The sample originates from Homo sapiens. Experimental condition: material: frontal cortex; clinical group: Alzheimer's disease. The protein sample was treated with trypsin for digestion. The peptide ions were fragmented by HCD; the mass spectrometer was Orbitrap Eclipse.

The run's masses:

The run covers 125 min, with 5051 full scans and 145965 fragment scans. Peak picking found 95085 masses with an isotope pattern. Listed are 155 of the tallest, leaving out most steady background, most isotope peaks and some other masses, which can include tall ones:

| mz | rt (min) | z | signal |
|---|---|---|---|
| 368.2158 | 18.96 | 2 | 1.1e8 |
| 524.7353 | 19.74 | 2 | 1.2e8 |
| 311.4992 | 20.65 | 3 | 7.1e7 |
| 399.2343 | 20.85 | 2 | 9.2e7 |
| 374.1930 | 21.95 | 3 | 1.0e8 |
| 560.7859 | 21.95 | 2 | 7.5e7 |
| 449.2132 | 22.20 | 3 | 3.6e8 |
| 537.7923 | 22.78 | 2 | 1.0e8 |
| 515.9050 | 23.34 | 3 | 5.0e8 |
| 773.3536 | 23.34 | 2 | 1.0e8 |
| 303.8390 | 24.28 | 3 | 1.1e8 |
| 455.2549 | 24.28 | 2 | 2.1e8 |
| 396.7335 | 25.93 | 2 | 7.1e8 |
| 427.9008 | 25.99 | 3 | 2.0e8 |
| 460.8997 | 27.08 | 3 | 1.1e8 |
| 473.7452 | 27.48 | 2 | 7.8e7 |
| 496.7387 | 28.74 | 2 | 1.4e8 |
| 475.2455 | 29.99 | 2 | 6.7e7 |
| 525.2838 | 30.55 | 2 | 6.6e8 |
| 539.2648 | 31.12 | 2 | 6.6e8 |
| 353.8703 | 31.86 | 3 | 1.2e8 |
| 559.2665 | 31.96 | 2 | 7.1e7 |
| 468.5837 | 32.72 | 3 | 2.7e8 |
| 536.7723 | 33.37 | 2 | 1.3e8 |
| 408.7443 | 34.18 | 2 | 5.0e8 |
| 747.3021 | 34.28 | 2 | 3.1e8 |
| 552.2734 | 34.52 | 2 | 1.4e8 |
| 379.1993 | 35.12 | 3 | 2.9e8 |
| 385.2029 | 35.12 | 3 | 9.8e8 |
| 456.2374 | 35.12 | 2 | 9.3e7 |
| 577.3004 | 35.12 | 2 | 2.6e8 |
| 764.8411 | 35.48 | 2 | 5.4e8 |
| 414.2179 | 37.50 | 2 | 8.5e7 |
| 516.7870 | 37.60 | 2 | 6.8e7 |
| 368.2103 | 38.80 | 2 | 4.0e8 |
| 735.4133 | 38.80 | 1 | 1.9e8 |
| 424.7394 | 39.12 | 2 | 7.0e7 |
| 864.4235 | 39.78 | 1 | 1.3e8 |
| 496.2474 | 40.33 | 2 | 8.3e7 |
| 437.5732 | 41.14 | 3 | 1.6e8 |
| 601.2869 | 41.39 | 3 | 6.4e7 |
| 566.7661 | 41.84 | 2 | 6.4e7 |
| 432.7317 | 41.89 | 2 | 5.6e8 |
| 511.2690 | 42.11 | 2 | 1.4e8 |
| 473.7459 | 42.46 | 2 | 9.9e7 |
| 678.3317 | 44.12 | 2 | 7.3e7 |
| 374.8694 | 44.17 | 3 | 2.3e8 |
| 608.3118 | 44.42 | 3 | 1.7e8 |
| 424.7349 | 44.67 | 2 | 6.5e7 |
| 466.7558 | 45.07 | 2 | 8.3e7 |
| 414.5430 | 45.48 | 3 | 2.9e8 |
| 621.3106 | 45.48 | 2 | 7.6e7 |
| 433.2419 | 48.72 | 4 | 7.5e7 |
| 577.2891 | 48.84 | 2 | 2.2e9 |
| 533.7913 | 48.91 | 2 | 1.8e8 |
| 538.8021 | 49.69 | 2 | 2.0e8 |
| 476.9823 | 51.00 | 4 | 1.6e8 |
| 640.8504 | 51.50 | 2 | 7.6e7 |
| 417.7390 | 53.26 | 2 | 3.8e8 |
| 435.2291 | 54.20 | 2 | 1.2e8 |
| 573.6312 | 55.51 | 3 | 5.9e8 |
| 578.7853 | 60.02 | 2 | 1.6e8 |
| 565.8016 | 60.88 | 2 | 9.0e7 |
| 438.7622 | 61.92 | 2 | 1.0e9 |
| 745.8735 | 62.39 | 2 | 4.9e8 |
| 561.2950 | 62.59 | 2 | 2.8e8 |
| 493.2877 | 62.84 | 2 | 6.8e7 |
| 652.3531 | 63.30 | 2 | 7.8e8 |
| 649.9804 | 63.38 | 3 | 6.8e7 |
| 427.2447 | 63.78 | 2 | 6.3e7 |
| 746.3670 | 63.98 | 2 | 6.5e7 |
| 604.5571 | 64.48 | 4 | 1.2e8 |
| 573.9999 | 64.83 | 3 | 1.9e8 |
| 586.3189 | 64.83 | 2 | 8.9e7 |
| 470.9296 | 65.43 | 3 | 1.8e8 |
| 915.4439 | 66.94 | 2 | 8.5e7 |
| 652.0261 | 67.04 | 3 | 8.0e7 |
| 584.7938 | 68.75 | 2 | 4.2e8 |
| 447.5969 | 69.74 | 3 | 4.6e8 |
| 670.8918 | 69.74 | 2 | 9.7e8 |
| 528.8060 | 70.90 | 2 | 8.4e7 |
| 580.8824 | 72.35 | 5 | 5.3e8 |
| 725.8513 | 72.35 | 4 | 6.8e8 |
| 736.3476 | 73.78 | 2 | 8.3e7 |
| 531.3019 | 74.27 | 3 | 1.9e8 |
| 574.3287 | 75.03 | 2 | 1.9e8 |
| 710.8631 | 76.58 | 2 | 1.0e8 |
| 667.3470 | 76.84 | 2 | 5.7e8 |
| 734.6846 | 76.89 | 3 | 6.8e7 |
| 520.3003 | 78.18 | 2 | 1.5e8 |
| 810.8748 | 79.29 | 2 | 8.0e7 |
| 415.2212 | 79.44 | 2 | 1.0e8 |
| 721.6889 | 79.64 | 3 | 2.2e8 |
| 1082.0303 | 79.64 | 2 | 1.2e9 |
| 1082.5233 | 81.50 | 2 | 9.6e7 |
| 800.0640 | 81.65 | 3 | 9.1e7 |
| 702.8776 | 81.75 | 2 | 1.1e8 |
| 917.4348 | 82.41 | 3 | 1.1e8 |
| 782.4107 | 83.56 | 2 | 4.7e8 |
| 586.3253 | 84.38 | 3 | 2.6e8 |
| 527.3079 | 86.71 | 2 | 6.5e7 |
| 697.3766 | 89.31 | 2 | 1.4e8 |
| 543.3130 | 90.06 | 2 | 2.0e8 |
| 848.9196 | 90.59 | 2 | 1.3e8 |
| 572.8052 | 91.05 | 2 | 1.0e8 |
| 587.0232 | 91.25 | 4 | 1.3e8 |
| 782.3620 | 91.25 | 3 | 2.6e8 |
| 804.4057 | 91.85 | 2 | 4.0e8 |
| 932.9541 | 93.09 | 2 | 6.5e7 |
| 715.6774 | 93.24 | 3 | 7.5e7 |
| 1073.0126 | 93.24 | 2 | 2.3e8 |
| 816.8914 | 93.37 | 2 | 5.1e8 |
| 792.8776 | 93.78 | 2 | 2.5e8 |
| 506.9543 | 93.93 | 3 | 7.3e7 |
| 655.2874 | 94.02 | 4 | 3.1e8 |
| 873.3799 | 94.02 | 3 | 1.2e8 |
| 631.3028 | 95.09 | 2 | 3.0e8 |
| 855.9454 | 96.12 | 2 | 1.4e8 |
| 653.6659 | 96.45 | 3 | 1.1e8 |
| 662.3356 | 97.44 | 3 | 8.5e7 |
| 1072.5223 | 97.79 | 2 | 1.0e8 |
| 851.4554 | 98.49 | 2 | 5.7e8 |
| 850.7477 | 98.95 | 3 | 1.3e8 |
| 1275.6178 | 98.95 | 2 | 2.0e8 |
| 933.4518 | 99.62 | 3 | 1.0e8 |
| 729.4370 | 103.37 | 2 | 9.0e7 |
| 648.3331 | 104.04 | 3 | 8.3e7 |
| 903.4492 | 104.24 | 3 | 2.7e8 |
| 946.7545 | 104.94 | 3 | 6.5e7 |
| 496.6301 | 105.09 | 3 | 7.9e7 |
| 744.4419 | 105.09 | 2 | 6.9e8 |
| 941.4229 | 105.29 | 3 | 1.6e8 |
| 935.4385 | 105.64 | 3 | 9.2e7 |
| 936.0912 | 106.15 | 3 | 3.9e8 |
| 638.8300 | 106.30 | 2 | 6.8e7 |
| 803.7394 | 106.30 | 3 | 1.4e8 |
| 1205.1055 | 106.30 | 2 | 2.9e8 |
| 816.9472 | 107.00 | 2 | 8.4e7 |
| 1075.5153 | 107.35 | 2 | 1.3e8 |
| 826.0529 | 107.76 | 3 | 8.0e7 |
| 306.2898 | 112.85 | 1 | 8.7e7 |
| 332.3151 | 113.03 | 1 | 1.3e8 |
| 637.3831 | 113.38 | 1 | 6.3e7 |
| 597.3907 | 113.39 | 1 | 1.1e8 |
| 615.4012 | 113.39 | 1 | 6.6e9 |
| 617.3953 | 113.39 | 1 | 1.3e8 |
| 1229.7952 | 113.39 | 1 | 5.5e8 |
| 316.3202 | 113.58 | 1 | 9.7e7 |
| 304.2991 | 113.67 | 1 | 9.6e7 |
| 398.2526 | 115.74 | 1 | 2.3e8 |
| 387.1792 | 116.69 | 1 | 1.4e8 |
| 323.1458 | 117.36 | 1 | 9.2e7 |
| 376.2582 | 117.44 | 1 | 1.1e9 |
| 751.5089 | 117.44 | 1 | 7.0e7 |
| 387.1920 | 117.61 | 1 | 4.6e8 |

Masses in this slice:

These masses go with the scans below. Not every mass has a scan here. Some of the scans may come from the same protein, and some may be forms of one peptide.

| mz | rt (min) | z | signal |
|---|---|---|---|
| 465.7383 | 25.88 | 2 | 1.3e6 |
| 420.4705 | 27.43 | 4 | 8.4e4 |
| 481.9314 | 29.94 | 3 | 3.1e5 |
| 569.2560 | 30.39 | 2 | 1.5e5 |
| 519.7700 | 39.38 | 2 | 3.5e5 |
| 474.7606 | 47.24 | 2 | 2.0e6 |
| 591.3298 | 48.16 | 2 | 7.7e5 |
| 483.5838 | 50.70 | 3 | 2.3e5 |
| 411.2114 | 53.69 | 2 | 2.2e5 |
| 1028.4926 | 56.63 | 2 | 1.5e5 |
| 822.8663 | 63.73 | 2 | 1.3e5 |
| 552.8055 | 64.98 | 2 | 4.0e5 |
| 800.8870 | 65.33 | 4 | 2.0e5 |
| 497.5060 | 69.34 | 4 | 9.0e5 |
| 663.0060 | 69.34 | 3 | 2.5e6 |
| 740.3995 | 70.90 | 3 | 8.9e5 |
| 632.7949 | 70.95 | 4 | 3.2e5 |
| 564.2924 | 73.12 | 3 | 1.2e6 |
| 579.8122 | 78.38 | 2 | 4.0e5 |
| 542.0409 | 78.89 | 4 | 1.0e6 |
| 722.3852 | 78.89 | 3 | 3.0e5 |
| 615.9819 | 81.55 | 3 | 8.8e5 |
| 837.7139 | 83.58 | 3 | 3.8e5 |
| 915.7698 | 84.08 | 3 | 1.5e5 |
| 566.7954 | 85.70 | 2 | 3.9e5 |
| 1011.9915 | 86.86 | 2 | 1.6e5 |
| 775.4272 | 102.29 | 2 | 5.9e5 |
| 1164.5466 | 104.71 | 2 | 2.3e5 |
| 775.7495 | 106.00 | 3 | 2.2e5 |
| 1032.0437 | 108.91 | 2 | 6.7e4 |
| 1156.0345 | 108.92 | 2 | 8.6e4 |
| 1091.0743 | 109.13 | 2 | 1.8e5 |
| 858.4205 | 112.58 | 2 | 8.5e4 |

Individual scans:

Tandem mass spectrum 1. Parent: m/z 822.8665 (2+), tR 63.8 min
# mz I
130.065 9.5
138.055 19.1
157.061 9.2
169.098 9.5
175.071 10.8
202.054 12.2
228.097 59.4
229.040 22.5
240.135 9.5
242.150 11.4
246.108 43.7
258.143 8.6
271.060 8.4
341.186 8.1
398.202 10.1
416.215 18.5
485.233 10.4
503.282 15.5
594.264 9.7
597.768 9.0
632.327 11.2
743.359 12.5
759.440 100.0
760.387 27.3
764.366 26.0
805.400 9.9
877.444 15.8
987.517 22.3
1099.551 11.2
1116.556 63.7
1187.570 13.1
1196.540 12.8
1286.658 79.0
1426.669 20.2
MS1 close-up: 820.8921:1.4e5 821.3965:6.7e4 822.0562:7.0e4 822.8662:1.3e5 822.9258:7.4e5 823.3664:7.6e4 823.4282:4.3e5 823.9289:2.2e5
Proposed sequence: AM(ox)TEDGFLAVC(cam)SEAK (prob. 90%)
From: Asparagine synthetase [glutamine-hydrolyzing] (ASNS, P08243)
What each peak is:
mz,ion
764.37,y7
1426.67,y13
416.22,y4-H2O
877.44,y8
1196.54,y11
594.26,y5

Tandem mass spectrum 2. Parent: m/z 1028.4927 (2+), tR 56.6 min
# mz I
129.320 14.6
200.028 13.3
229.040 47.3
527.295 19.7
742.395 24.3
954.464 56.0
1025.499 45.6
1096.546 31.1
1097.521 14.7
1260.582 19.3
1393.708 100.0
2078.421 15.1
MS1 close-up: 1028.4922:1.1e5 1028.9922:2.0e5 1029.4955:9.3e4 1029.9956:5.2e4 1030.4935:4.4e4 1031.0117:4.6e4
Proposed sequence: LSGSC(cam)SAPSLAAPDGSAPSAPR (prob. 90%)
From: SHC-transforming protein 3 (SHC3, Q92529)
What each peak is:
mz,ion
1393.71,y15
954.46,y10
1025.50,y11
1096.55,y12
742.40,y8
527.30,y5

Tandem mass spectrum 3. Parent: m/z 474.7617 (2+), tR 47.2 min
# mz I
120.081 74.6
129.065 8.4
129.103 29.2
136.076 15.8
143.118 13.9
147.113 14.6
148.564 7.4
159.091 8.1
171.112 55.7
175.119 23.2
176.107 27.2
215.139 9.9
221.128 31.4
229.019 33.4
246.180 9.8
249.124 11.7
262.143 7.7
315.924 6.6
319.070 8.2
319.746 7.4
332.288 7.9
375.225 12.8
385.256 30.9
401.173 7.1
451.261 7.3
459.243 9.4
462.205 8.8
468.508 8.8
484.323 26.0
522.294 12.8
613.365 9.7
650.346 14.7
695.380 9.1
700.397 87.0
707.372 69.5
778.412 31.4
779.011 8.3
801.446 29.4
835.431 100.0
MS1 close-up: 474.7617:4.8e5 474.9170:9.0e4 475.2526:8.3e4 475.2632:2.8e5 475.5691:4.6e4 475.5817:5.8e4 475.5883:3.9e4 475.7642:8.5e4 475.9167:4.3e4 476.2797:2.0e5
Proposed sequence: LGAGGAFEVK (prob. 99%)
From: Microtubule-associated serine/threonine-protein kinase 1 (MAST1, Q9Y2H9)
What each peak is:
mz,ion
835.43,y9
120.08,imm(F)
707.37,y7
171.11,b2
778.41,y8
129.10,y1-H2O
650.35,y6
147.11,y1
143.12,a2
375.23,y3
522.29,y4
246.18,y2
129.07,int(GA)

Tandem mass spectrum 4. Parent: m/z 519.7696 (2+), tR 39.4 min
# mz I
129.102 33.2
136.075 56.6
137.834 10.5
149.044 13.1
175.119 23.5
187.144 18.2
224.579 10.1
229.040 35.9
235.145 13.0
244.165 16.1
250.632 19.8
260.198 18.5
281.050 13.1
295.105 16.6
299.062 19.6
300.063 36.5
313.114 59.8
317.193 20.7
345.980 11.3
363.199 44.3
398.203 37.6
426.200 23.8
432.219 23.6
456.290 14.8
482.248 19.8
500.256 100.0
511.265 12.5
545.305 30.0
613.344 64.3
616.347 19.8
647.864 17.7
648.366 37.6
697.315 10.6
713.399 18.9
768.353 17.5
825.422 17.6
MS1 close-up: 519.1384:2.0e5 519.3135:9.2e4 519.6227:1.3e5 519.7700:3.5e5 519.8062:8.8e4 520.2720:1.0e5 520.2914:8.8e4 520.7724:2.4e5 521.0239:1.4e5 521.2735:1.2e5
Proposed sequence: (pyro)-QSNLLHTSR (prob. 99%)
From: Microtubule-associated serine/threonine-protein kinase 1 (MAST1, Q9Y2H9)
What each peak is:
mz,ion
500.26,y4
613.34,y5
313.11,b3
363.20,y3
398.20,a4
426.20,b4
175.12,y1
250.63,y4(2+)
482.25,y4-H2O
295.11,b3-H2O
511.27,prec-NH3(2+)

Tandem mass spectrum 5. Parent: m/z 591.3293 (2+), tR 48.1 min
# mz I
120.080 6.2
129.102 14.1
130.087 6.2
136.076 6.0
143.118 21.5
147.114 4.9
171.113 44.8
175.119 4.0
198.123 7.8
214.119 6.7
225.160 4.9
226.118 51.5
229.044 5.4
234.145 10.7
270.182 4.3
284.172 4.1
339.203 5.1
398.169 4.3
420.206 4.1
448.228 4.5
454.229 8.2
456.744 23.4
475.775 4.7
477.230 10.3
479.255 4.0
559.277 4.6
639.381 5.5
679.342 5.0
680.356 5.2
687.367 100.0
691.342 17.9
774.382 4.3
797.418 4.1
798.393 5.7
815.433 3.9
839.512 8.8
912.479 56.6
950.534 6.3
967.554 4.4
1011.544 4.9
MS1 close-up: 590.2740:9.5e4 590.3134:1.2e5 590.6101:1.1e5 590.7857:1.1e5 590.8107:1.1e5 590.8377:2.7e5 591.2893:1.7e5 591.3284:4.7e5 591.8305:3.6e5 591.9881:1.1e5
Proposed sequence: AVVPQPLGADSK (prob. 99%)
From: Microtubule-associated serine/threonine-protein kinase 1 (MAST1, Q9Y2H9)
What each peak is:
mz,ion
687.37,y7
912.48,y9
226.12,int(PQ)
171.11,b2
456.74,y9(2+)
143.12,a2
129.10,y1-H2O
234.15,y2
477.23,y5
454.23,int(PLGAD)
198.12,int(PQ-CO)
130.09,y1-NH3
798.39,y8-NH3
339.20,int(QPL)
147.11,y1
1011.54,y10
448.23,y9-NH3(2+)
270.18,b3
797.42,y8-H2O
420.21,y4
815.43,y8

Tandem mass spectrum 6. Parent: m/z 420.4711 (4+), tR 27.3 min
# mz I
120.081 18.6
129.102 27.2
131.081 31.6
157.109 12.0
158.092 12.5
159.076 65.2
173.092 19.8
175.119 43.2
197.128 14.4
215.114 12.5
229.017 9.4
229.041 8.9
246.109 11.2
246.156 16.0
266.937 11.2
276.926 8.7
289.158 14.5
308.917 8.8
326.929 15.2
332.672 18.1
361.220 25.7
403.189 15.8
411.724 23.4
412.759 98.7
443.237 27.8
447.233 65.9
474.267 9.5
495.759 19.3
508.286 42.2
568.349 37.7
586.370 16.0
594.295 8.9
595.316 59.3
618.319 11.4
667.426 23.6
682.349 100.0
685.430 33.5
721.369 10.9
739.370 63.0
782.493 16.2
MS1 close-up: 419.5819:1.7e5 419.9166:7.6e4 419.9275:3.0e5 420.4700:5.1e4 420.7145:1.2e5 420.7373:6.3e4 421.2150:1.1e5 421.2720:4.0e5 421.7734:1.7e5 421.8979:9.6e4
Proposed sequence: RPPRPSSDPAGSLDAR (prob. 90%)
From: Microtubule-associated serine/threonine-protein kinase 1 (MAST1, Q9Y2H9)
What each peak is:
mz,ion
447.23,b8(2+)
175.12,y1
495.76,b9(2+)
246.16,y2
158.09,y1-NH3
157.11,y1-H2O
618.32,y6
474.27,y4
594.30,b12-H2O(2+)
Another precursor seems to contribute: TGSSFSVR (2+), giving b2 159.08, b3 246.11, y3 361.22, y4 508.29, y5 595.32, y6 682.35, y7 739.37

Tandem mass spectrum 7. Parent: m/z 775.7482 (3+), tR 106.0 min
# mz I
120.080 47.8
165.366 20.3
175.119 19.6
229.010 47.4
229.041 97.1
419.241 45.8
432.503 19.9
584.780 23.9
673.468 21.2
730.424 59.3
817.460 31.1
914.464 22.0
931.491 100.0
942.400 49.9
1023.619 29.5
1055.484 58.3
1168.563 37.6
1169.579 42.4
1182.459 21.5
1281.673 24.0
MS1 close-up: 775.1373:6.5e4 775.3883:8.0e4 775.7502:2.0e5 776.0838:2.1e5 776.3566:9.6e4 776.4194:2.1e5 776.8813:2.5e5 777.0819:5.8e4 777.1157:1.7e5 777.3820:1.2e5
Proposed sequence: KM(ox)FENEFLLLLNSPTIPFR (prob. 99%)
From: Active breakpoint cluster region-related protein (ABR, Q12979)
What each peak is:
mz,ion
931.49,y8
730.42,y6
1055.48,b8
942.40,b7
120.08,imm(F)
419.24,y3
1168.56,b9
817.46,y7
1281.67,b10
584.78,b9(2+)
914.46,y8-NH3
175.12,y1

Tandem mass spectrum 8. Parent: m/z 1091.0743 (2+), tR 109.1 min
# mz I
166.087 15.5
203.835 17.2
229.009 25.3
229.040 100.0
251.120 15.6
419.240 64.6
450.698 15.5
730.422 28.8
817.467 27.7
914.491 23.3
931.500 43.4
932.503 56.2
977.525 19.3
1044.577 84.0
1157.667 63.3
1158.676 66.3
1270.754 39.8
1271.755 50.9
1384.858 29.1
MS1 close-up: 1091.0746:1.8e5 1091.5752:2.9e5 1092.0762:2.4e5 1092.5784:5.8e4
Compared with scan 7, the neutral mass is about 144.09 Da lighter. Shared peaks include scan 7's y3, y6 and y8.
Proposed sequence: MFENEFLLLLNSPTIPFR (prob. 90%)
From: Active breakpoint cluster region-related protein (ABR, Q12979)
What each peak is:
mz,ion
1044.58,y9
1158.68,y10 M+1
419.24,y3
1157.67,y10
1271.76,y11 M+1
931.50,y8
1270.75,y11
730.42,y6
251.12,a2

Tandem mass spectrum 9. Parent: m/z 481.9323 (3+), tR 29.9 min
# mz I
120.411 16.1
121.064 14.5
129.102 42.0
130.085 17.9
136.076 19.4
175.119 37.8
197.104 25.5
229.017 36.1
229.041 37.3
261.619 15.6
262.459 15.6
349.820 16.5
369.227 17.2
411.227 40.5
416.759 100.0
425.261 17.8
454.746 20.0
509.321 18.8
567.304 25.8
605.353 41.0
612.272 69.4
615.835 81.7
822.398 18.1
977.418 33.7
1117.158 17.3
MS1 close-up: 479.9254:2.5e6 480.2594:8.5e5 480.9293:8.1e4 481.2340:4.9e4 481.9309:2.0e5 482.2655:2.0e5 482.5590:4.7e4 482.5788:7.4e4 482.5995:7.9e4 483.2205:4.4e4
Proposed sequence: GRPGDEPLPRPPR (prob. 99%)
From: SHC-transforming protein 3 (SHC3, Q92529)
What each peak is:
mz,ion
416.76,y7(2+)
615.84,y11(2+)
612.27,b6
605.35,y5-NH3
175.12,y1
567.30,y10(2+)
197.10,b2-NH3
822.40,b8
369.23,y3

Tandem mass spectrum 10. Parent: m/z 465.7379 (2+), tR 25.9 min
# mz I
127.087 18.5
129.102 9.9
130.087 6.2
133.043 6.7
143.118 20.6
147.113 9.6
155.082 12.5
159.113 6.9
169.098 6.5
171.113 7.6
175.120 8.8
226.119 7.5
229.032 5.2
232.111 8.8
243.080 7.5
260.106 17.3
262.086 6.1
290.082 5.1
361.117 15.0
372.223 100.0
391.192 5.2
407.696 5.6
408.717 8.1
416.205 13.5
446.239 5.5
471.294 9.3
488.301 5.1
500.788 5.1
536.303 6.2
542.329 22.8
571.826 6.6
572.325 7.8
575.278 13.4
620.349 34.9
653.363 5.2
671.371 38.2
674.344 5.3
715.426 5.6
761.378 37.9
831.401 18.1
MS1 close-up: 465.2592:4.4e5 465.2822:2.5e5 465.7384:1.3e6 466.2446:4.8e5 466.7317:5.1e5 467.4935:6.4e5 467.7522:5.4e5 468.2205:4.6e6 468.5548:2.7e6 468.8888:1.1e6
Proposed sequence: VC(cam)EAVPGAK (prob. 99%)
From: SHC-transforming protein 3 (SHC3, Q92529) (or a close relative)
What each peak is:
mz,ion
372.22,y4
671.37,y7
542.33,y6
143.12,int(AV-CO)
127.09,int(PG-CO)
831.40,y8
260.11,b2
361.12,int(C(cam)EA)
416.21,y8(2+)
155.08,int(PG)
129.10,y1-H2O
147.11,y1
471.29,y5
232.11,a2
171.11,int(AV)
226.12,int(PGA)
133.04,imm(C(cam))
130.09,y1-NH3
262.09,int(C(cam)E-CO)
407.70,y8-NH3(2+)
653.36,y7-H2O
290.08,int(C(cam)E)

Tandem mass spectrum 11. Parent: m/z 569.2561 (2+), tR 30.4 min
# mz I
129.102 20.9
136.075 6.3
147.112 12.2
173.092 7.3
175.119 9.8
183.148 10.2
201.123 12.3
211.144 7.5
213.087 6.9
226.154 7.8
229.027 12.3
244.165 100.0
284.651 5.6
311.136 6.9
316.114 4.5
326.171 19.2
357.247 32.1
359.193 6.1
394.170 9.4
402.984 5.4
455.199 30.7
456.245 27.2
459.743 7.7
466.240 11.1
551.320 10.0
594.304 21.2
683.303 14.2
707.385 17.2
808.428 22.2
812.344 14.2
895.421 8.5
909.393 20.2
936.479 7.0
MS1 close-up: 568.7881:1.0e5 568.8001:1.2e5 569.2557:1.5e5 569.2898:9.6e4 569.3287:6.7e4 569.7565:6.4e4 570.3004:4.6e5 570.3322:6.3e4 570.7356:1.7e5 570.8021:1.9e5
Proposed sequence: EVPEEYSER (prob. 98%)
From: G protein-coupled receptor kinase 6 (GRK6, P43250)
What each peak is:
mz,ion
455.20,y7(2+)
909.39,y7
326.17,b3
812.34,y6
683.30,y5
201.12,a2
175.12,y1
136.08,imm(Y)

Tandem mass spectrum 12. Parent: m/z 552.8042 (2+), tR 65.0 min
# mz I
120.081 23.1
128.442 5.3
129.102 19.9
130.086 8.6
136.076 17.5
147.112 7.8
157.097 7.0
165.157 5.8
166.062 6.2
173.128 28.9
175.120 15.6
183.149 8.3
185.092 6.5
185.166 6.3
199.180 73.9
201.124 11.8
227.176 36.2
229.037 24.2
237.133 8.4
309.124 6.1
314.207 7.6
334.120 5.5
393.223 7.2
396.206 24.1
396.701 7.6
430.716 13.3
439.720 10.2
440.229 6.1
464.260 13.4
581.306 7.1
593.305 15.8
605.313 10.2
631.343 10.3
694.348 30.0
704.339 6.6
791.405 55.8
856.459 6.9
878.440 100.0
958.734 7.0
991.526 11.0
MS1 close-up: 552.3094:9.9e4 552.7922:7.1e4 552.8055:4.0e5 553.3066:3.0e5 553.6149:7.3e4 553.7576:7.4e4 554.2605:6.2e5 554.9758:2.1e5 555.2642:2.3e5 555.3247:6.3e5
Proposed sequence: LLSPTEAFAR (prob. 99%)
From: Disks large-associated protein 4 (DLGAP4, Q9Y2H0)
What each peak is:
mz,ion
878.44,y8
199.18,a2
791.41,y7
227.18,b2
694.35,y6
173.13,int(LS-CO)
396.21,y7(2+)
120.08,imm(F)
593.31,y5
175.12,y1
464.26,y4
430.72,y8-H2O(2+)
201.12,int(LS)
991.53,y9
439.72,y8(2+)
314.21,b3
393.22,y3
157.10,int(SP-CO)
185.09,int(SP)

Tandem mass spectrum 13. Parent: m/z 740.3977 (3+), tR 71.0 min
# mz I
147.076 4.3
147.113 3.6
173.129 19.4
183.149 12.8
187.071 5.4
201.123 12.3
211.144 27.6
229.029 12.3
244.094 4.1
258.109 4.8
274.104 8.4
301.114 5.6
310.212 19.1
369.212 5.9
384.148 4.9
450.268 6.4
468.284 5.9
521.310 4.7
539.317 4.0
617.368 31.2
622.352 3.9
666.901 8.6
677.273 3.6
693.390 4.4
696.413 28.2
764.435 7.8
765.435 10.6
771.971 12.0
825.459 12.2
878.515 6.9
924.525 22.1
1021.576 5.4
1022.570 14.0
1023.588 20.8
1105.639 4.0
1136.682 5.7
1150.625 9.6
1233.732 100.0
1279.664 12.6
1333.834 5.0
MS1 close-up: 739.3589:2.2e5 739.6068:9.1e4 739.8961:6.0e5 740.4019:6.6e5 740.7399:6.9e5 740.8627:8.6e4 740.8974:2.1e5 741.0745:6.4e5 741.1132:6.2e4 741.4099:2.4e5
Proposed sequence: SSSGEAGTPLVPIVVEPARPGAK (prob. 90%)
From: Microtubule-associated serine/threonine-protein kinase 1 (MAST1, Q9Y2H9)
What each peak is:
mz,ion
1233.73,y12
617.37,y12(2+)
696.41,y7
211.14,int(PL)
924.53,y9
1023.59,y10
310.21,int(PLV)
183.15,int(PL-CO)
201.12,y2-NH3
825.46,y8
771.97,y15(2+)
666.90,y13(2+)
274.10,int(SGE)
369.21,int(GTPL)
1136.68,y11
301.11,b4-H2O
187.07,int(GE)
258.11,int(GEA)
147.08,a2
244.09,b3-H2O
677.27,b8
147.11,y1

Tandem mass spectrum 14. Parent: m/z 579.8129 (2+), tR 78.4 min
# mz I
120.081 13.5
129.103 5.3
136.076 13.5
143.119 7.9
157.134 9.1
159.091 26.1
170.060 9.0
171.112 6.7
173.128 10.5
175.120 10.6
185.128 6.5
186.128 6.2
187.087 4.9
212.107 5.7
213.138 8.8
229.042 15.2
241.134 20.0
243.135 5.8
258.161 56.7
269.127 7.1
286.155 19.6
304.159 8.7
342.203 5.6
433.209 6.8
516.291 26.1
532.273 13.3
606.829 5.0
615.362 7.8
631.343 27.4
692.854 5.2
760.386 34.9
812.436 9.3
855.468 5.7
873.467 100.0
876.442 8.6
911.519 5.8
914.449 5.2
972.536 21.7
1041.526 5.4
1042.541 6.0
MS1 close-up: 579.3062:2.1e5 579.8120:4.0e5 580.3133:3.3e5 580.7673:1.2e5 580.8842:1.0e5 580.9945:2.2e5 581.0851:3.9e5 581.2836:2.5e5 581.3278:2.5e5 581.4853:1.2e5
Proposed sequence: WVLEVVEER (prob. 99%)
From: Microtubule-associated serine/threonine-protein kinase 1 (MAST1, Q9Y2H9)
What each peak is:
mz,ion
873.47,y7
258.16,a2
760.39,y6
631.34,y5
159.09,imm(W)
972.54,y8
286.16,b2
532.27,y4
175.12,y1
304.16,y2
433.21,y3
243.14,int(LE)
855.47,b7
342.20,int(VLE)

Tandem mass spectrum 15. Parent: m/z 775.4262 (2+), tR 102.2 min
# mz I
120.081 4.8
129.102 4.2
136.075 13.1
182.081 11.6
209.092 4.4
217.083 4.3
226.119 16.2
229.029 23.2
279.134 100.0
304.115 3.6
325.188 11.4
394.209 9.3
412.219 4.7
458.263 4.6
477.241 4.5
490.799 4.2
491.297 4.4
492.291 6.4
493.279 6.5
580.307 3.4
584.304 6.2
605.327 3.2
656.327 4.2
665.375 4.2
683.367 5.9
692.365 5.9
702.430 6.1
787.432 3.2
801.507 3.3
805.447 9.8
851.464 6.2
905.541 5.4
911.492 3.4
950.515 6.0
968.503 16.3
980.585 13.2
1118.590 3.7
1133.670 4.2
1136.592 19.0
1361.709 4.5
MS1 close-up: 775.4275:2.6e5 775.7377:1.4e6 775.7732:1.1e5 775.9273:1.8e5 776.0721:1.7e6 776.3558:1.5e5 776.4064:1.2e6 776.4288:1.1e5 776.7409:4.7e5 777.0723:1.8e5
Proposed sequence: SESLEVAFVTQLVK (prob. 90%)
From: Microtubule-associated serine/threonine-protein kinase 1 (MAST1, Q9Y2H9)
What each peak is:
mz,ion
905.54,y8
120.08,imm(F)
217.08,b2
1133.67,y10
129.10,y1-H2O
304.12,b3

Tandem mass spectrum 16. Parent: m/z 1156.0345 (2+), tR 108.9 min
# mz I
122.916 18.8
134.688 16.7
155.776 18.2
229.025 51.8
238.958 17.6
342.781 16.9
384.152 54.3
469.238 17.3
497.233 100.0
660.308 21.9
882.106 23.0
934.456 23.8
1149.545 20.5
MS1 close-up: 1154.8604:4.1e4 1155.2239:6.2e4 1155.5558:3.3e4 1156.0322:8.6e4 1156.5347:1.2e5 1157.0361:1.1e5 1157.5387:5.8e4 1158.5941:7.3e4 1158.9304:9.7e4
Proposed sequence: (pyro)-QSANLYC(cam)TLEVDSFGYFVSK (prob. 60%)
From: Active breakpoint cluster region-related protein (ABR, Q12979), if the peptide is right
What each peak is:
mz,ion
497.23,b5
384.15,b4
934.46,y8
660.31,b6
469.24,a5

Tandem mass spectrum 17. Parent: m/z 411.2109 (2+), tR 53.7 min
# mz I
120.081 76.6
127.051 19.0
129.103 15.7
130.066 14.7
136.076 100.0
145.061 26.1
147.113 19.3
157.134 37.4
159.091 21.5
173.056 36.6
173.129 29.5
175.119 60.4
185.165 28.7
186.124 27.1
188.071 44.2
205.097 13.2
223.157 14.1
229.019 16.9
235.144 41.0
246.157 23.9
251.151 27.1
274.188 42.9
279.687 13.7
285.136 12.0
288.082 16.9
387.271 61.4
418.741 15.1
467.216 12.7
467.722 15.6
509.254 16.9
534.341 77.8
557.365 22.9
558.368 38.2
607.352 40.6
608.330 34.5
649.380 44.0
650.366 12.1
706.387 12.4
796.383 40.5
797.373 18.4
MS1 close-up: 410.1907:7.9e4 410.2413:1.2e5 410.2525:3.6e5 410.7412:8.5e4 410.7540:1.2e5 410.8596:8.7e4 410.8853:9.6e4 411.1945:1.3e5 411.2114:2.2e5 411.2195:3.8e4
Proposed sequence: DGDFLVR (prob. 99%)
From: SHC-transforming protein 3 (SHC3, Q92529) (or a close relative)
What each peak is:
mz,ion
534.34,y4
120.08,imm(F)
387.27,y3
175.12,y1
274.19,y2
173.06,b2
145.06,a2
288.08,b3
706.39,y6

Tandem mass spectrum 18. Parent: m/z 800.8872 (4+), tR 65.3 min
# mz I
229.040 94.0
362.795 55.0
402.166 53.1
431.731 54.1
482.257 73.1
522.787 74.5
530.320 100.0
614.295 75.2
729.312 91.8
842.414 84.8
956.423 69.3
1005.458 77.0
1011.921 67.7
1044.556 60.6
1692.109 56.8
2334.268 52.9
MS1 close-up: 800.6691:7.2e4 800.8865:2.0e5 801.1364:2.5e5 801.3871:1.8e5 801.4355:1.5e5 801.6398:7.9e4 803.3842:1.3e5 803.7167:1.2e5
Proposed sequence: TTSKPFISVTVQSSTESAQDTYLDSQDHK (prob. 60%)
From: Disks large-associated protein 4 (DLGAP4, Q9Y2H0), if the peptide is right
What each peak is:
mz,ion
729.31,y6
842.41,y7
1005.46,y8
614.30,y5
522.79,b10-H2O(2+)
956.42,y17(2+)
1011.92,y18-NH3(2+)
1044.56,b10-H2O
431.73,b8(2+)

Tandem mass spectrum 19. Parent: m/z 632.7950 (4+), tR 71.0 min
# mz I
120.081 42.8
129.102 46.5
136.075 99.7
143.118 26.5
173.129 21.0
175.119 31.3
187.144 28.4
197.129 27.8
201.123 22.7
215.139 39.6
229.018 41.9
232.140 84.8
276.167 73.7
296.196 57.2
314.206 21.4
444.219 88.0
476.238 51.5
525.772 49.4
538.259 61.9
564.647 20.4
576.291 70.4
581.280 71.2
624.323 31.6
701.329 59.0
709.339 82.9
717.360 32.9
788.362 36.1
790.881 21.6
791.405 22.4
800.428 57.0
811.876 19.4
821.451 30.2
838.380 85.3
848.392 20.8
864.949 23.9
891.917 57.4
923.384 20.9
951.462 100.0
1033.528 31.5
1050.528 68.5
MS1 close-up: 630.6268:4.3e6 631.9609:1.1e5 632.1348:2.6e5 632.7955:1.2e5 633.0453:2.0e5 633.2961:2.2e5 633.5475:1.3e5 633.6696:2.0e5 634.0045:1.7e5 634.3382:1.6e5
Proposed sequence: QKAEFIPHLESEDDTSYFDTR (prob. 90%)
From: Microtubule-associated serine/threonine-protein kinase 1 (MAST1, Q9Y2H9)
What each peak is:
mz,ion
136.08,imm(Y)
276.17,y2
538.26,y4
701.33,y5
120.08,b2-H2O(2+)
788.36,y6
175.12,y1
811.88,b14-NH3(2+)

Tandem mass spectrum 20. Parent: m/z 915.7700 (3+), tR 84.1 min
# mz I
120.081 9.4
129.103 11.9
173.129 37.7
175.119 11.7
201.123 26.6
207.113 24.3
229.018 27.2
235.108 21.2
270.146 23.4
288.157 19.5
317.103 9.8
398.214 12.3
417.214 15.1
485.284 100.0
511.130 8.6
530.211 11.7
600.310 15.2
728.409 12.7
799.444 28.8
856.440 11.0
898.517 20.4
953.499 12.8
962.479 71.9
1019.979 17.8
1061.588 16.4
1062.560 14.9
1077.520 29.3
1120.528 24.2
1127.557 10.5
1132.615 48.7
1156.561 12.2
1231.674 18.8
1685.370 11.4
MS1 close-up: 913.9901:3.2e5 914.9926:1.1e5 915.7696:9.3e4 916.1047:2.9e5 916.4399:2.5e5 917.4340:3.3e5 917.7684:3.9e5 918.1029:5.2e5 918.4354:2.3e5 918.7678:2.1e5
Proposed sequence: SISFASGGDPDTTDYVAYVAKDPVNR (prob. 99%)
From: SHC-transforming protein 3 (SHC3, Q92529)
What each peak is:
mz,ion
485.28,y4
962.48,y17(2+)
1132.62,y10
173.13,a2
799.44,y7
201.12,b2
207.11,int(SF-CO)
1120.53,y21(2+)
270.15,b3-H2O
235.11,int(SF)
898.52,y8
288.16,b3
1231.67,y11
1019.98,y18(2+)
1061.59,y9
600.31,y5
417.21,b4-H2O
728.41,y6
175.12,y1
530.21,int(PDTTD)
856.44,y15(2+)
120.08,imm(F)

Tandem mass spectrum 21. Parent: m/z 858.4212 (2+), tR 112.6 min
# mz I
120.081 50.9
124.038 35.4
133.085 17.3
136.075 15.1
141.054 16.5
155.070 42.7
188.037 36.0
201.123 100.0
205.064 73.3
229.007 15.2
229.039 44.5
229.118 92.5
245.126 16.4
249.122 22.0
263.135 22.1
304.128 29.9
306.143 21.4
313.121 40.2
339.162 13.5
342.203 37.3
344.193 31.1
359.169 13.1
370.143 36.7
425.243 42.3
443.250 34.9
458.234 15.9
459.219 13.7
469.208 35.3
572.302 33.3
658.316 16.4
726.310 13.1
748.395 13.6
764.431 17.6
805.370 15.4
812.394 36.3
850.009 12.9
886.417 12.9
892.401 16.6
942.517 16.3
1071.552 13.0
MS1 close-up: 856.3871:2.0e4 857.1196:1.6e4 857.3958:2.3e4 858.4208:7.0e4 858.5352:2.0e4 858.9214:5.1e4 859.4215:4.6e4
Proposed sequence: DILTFAENPFVVGM(ox)F (prob. 99%)
From: Microtubule-associated serine/threonine-protein kinase 1 (MAST1, Q9Y2H9)
What each peak is:
mz,ion
201.12,a2
229.12,b2
205.06,int(GM(ox))
120.08,imm(F)
425.24,b4-H2O
313.12,y2
342.20,b3
370.14,y3
812.39,y7
469.21,y4
443.25,b4
572.30,b5-H2O
344.19,int(PFV)
249.12,y2-CH4SO
306.14,y3-CH4SO
245.13,int(PF)
748.40,y7-CH4SO
359.17,int(NPF)
886.42,b8-H2O

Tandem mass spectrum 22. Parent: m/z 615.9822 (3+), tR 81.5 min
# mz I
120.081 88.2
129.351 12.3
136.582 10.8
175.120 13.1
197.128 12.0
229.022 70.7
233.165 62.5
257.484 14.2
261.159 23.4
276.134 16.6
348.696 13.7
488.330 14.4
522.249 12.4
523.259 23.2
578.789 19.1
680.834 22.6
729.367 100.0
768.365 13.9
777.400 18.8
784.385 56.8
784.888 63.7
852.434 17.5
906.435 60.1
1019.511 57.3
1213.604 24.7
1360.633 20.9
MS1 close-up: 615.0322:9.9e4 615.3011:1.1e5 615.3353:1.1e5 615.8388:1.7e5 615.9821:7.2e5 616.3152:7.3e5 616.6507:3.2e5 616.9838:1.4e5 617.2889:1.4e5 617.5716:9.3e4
Proposed sequence: LFQPFGHIEEC(cam)TVLR (prob. 99%)
From: CUGBP Elav-like family member 6 (CELF6, Q96J87)
What each peak is:
mz,ion
729.37,y12(2+)
120.08,imm(F)
784.89,y13-NH3(2+)
233.17,a2
906.44,y7
1019.51,y8
784.39,y13-H2O(2+)
1213.60,y10
261.16,b2
680.83,y11(2+)
578.79,y9(2+)
777.40,y6
276.13,int(FQ)
175.12,y1

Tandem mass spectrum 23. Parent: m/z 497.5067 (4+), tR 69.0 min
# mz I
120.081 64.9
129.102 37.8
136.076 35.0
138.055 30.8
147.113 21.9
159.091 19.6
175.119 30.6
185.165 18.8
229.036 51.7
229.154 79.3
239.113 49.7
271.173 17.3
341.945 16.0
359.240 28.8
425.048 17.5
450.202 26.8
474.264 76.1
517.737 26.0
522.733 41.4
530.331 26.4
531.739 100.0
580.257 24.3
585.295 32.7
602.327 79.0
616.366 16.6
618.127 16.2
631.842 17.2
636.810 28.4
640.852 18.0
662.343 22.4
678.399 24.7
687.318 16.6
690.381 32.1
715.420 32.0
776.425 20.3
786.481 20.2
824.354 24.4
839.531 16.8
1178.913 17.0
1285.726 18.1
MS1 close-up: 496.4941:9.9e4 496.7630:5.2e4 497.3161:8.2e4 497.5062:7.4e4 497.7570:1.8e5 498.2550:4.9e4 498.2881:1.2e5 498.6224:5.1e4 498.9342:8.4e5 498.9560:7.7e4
Proposed sequence: HTPVDHPDYPLLQDALR (prob. 99%)
From: Active breakpoint cluster region-related protein (ABR, Q12979)
What each peak is:
mz,ion
531.74,b9(2+)
602.33,y5
474.26,y4
239.11,b2
522.73,b9-H2O(2+)
136.08,imm(Y)
585.30,y5-NH3
715.42,y6
175.12,y1
359.24,y3
636.81,b11(2+)
450.20,b8(2+)
580.26,b10(2+)
271.17,y2-NH3
687.32,b6

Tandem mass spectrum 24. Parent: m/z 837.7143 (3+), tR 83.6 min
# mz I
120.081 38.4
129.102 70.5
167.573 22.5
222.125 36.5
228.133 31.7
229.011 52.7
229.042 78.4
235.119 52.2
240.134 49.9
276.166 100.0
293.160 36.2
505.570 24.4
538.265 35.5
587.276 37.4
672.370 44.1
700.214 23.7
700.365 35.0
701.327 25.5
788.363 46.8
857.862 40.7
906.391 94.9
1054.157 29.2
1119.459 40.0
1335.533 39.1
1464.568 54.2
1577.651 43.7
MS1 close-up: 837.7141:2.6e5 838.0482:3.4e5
Relative to scan 19, this peptide measures about 17.03 Da lighter. Shared peaks include that scan's y2, y4, y5 and y6.
Proposed sequence: (pyro)-QKAEFIPHLESEDDTSYFDTR (prob. 99%)
From: Microtubule-associated serine/threonine-protein kinase 1 (MAST1, Q9Y2H9)
What each peak is:
mz,ion
276.17,y2
906.39,y15(2+)
1464.57,y12
235.12,int(PH)
240.13,b2
788.36,y6
672.37,a6
1577.65,y13
857.86,y14(2+)
1119.46,y9
1335.53,y11
120.08,imm(F)
587.28,b5
222.13,b2-H2O
293.16,b3-H2O
538.27,y4
700.37,b6
701.33,y5

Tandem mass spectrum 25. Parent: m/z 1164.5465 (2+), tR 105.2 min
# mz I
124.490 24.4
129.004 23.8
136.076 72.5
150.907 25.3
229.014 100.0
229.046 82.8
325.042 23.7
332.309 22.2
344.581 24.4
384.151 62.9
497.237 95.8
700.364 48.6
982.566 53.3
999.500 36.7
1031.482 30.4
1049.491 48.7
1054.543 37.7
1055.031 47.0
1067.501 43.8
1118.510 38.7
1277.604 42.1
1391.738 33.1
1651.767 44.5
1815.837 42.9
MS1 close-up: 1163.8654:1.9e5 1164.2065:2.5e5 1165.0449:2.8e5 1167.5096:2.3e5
Proposed sequence: QSANLYC(cam)TLEVDSFGYFVSK (prob. 60%)
From: Active breakpoint cluster region-related protein (ABR, Q12979), if the peptide is right
What each peak is:
mz,ion
497.24,b5-NH3
136.08,imm(Y)
384.15,b4-NH3
1049.49,y9
700.36,y6
1651.77,y14
1277.60,y11
1031.48,y9-H2O

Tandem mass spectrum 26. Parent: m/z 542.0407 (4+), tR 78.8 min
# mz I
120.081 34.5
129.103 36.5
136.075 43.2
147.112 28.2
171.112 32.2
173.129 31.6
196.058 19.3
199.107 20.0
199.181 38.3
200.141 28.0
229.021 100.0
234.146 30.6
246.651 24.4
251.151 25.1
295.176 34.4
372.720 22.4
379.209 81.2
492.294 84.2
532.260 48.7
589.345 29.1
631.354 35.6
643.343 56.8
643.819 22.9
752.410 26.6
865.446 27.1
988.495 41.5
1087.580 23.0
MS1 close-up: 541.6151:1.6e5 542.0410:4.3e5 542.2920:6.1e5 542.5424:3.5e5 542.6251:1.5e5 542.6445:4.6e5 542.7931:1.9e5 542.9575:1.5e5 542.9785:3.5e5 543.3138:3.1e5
Proposed sequence: LHQLPYQPTVDELHFLSK (prob. 99%)
From: Microtubule-associated serine/threonine-protein kinase 1 (MAST1, Q9Y2H9)
What each peak is:
mz,ion
492.29,b4
379.21,b3
643.34,y11(2+)
136.08,imm(Y)
129.10,y1-H2O
631.35,y5
120.08,imm(F)
295.18,b5(2+)
171.11,int(PT-CO)
234.15,y2
589.35,b5
147.11,y1
752.41,b6
251.15,b2
246.65,b4(2+)
1087.58,y9
372.72,y6(2+)
199.11,int(PT)

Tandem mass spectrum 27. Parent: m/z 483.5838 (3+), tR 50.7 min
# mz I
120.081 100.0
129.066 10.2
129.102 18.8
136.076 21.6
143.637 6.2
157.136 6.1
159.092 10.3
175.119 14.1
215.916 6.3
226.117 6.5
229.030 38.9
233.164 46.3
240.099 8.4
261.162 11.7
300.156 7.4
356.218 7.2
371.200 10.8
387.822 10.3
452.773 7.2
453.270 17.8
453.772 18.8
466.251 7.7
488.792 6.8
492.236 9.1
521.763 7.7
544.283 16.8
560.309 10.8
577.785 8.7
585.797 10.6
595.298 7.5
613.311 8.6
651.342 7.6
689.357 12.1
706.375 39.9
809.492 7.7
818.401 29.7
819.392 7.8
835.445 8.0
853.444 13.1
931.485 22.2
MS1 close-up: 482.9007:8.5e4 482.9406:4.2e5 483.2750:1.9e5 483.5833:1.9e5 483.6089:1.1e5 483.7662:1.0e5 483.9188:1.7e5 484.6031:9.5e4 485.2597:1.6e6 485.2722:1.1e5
Proposed sequence: FLEQLEEQEKR (prob. 99%)
From: RB1-inducible coiled-coil protein 1 (RB1CC1, Q8TDY2)
What each peak is:
mz,ion
120.08,imm(F)
233.16,a2
818.40,y6
931.49,y7
175.12,y1
689.36,y5
261.16,b2
560.31,y4
585.80,y9-H2O(2+)
466.25,y7(2+)
521.76,y8-NH3(2+)
651.34,y10(2+)

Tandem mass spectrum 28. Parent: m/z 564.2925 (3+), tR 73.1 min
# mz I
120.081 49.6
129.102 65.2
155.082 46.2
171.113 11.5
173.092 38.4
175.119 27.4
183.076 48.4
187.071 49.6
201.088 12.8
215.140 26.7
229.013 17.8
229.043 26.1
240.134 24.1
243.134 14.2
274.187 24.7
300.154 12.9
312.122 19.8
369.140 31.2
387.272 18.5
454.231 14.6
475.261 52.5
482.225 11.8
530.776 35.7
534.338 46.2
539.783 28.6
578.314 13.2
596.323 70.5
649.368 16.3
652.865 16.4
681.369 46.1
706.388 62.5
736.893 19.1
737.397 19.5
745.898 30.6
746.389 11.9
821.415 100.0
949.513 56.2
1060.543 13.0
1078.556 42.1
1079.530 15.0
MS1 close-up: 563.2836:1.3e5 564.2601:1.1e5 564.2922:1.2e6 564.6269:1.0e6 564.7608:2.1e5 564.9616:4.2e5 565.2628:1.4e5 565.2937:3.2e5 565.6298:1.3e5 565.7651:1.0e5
Compared with scan 17, the neutral mass is about 869.45 Da heavier. Shared peaks include that scan's y1, y2, y3, y4 and y6.
Proposed sequence: EAEGLLEKDGDFLVR (prob. 99%)
From: SHC-transforming protein 3 (SHC3, Q92529)
What each peak is:
mz,ion
821.42,y7
596.32,y10(2+)
706.39,y6
949.51,y8
475.26,y8(2+)
187.07,int(EG)
120.08,imm(F)
183.08,b2-H2O
534.34,y4
681.37,y12(2+)
1078.56,y9
173.09,a2
530.78,y9-H2O(2+)
369.14,b4-H2O
745.90,y13(2+)
539.78,y9(2+)
175.12,y1
215.14,int(LE-CO)
274.19,y2
312.12,b3-H2O
737.40,y13-H2O(2+) M+1
736.89,y13-H2O(2+)
387.27,y3
652.87,y11(2+)
649.37,y5
243.13,int(LE)
1060.54,y9-H2O
300.15,int(EGL)
201.09,b2
482.23,b5-H2O
171.11,int(GL)

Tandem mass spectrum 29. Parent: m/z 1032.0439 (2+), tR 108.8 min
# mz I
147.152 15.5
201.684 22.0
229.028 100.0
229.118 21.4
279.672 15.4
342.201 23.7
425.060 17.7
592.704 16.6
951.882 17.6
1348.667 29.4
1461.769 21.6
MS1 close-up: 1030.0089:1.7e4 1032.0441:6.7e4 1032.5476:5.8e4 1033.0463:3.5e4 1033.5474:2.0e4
Proposed sequence: DILLM(ox)LSDMDINAIAGTLK (prob. 60%)
From: Active breakpoint cluster region-related protein (ABR, Q12979), if the peptide is right
What each peak is:
mz,ion
1348.67,y13
342.20,b3
1461.77,y14
229.12,b2

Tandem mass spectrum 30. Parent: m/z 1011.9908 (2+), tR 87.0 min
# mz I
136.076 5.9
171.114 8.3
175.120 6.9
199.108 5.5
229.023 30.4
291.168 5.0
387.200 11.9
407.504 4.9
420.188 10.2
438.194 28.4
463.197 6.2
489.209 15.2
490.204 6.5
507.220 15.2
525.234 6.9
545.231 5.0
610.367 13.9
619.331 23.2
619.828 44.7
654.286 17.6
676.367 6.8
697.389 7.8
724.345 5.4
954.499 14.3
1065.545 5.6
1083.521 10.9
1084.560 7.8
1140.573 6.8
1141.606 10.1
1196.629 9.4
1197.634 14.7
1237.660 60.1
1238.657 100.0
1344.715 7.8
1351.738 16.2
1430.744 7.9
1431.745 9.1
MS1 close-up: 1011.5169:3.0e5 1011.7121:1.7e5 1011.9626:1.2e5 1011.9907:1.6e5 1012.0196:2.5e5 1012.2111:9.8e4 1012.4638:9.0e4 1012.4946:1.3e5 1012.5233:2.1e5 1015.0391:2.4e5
Proposed sequence: FSASEASFLEGEASPPLGAR (prob. 90%)
From: Microtubule-associated serine/threonine-protein kinase 1 (MAST1, Q9Y2H9)
What each peak is:
mz,ion
954.50,y10
610.37,y6
1196.63,y12
1431.75,y14 M+1
1430.74,y14
697.39,y7
175.12,y1
1065.55,y11-H2O

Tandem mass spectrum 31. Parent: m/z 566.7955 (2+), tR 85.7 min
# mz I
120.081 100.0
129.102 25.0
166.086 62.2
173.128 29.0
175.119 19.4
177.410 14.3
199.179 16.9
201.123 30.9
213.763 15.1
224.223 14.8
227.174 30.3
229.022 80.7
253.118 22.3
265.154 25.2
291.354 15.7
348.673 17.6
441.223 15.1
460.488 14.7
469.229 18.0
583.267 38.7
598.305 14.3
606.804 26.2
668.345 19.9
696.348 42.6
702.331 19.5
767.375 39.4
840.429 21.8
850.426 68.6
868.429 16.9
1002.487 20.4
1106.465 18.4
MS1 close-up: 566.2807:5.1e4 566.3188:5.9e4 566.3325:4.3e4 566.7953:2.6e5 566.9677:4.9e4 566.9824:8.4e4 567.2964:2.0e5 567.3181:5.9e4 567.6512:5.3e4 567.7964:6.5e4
Proposed sequence: MSLHNLATVF (prob. 99%)
From: Active breakpoint cluster region-related protein (ABR, Q12979) (or a close relative)
What each peak is:
mz,ion
120.08,imm(F)
850.43,b8-H2O
166.09,y1
696.35,b6
767.38,b7
583.27,b5
201.12,int(SL)
173.13,int(SL-CO)
265.15,y2
469.23,b4
348.67,b6(2+)
868.43,b8

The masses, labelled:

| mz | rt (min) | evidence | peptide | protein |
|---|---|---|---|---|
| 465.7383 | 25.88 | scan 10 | VC(cam)EAVPGAK | SHC3 (or a close relative) |
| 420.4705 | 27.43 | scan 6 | RPPRPSSDPAGSLDAR | MAST1 |
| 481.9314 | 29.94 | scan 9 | GRPGDEPLPRPPR | SHC3 |
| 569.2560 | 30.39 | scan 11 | EVPEEYSER | GRK6 |
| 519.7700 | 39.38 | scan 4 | (pyro)-QSNLLHTSR | MAST1 |
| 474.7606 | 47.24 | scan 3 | LGAGGAFEVK | MAST1 |
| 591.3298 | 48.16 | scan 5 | AVVPQPLGADSK | MAST1 |
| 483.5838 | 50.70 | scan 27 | FLEQLEEQEKR | RB1CC1 |
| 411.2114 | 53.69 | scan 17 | DGDFLVR | SHC3 (or a close relative) |
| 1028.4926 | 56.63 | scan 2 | LSGSC(cam)SAPSLAAPDGSAPSAPR | SHC3 |
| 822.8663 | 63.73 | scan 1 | AM(ox)TEDGFLAVC(cam)SEAK | ASNS |
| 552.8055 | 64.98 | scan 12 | LLSPTEAFAR | DLGAP4 |
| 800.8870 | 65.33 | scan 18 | TTSKPFISVTVQSSTESAQDTYLDSQDHK (uncertain) | DLGAP4, if the peptide is right |
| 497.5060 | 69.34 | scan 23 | HTPVDHPDYPLLQDALR | ABR |
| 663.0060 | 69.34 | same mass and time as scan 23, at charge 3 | HTPVDHPDYPLLQDALR | ABR |
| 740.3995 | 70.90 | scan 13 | SSSGEAGTPLVPIVVEPARPGAK | MAST1 |
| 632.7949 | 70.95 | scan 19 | QKAEFIPHLESEDDTSYFDTR | MAST1 |
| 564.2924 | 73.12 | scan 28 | EAEGLLEKDGDFLVR | SHC3 |
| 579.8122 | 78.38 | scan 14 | WVLEVVEER | MAST1 |
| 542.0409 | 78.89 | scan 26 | LHQLPYQPTVDELHFLSK | MAST1 |
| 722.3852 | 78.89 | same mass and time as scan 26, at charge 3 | LHQLPYQPTVDELHFLSK | MAST1 |
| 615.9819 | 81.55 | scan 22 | LFQPFGHIEEC(cam)TVLR | CELF6 |
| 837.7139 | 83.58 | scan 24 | (pyro)-QKAEFIPHLESEDDTSYFDTR | MAST1 |
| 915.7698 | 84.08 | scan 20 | SISFASGGDPDTTDYVAYVAKDPVNR | SHC3 |
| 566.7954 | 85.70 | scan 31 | MSLHNLATVF | ABR (or a close relative) |
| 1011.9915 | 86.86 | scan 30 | FSASEASFLEGEASPPLGAR | MAST1 |
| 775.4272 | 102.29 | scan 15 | SESLEVAFVTQLVK | MAST1 |
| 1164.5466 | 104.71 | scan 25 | QSANLYC(cam)TLEVDSFGYFVSK (uncertain) | ABR, if the peptide is right |
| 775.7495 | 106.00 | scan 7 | KM(ox)FENEFLLLLNSPTIPFR | ABR |
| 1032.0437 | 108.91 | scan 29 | DILLM(ox)LSDMDINAIAGTLK (uncertain) | ABR, if the peptide is right |
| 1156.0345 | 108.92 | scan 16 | (pyro)-QSANLYC(cam)TLEVDSFGYFVSK (uncertain) | ABR, if the peptide is right |
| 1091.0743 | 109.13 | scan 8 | MFENEFLLLLNSPTIPFR | ABR |
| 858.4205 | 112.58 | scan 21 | DILTFAENPFVVGM(ox)F | MAST1 |

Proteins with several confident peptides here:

- Scans 2, 9, 10, 17, 20 and 28: 6 peptides of SHC-transforming protein 3 (SHC3, Q92529). These scans cover residues 96-117, 127-139, 188-196, 252-277 and 508-522 of its 594 residues. 2 of the peptides could also come from a close relative.
- Scans 3, 4, 5, 6, 13, 14, 15, 19, 21, 24, 26 and 30: 11 peptides of Microtubule-associated serine/threonine-protein kinase 1 (MAST1, Q9Y2H9). These scans cover residues 118-135, 263-276, 424-438, 633-642, 658-678, 776-795, 821-836, 1101-1109, 1424-1458 and 1480-1488 of its 1570 residues.
- Scans 7, 8, 23 and 31: 4 peptides of Active breakpoint cluster region-related protein (ABR, Q12979). These scans cover residues 256-272, 410-428 and 791-800 of its 859 residues. 1 of the peptides could also come from a close relative. Scans 16, 25 and 29 may belong here too.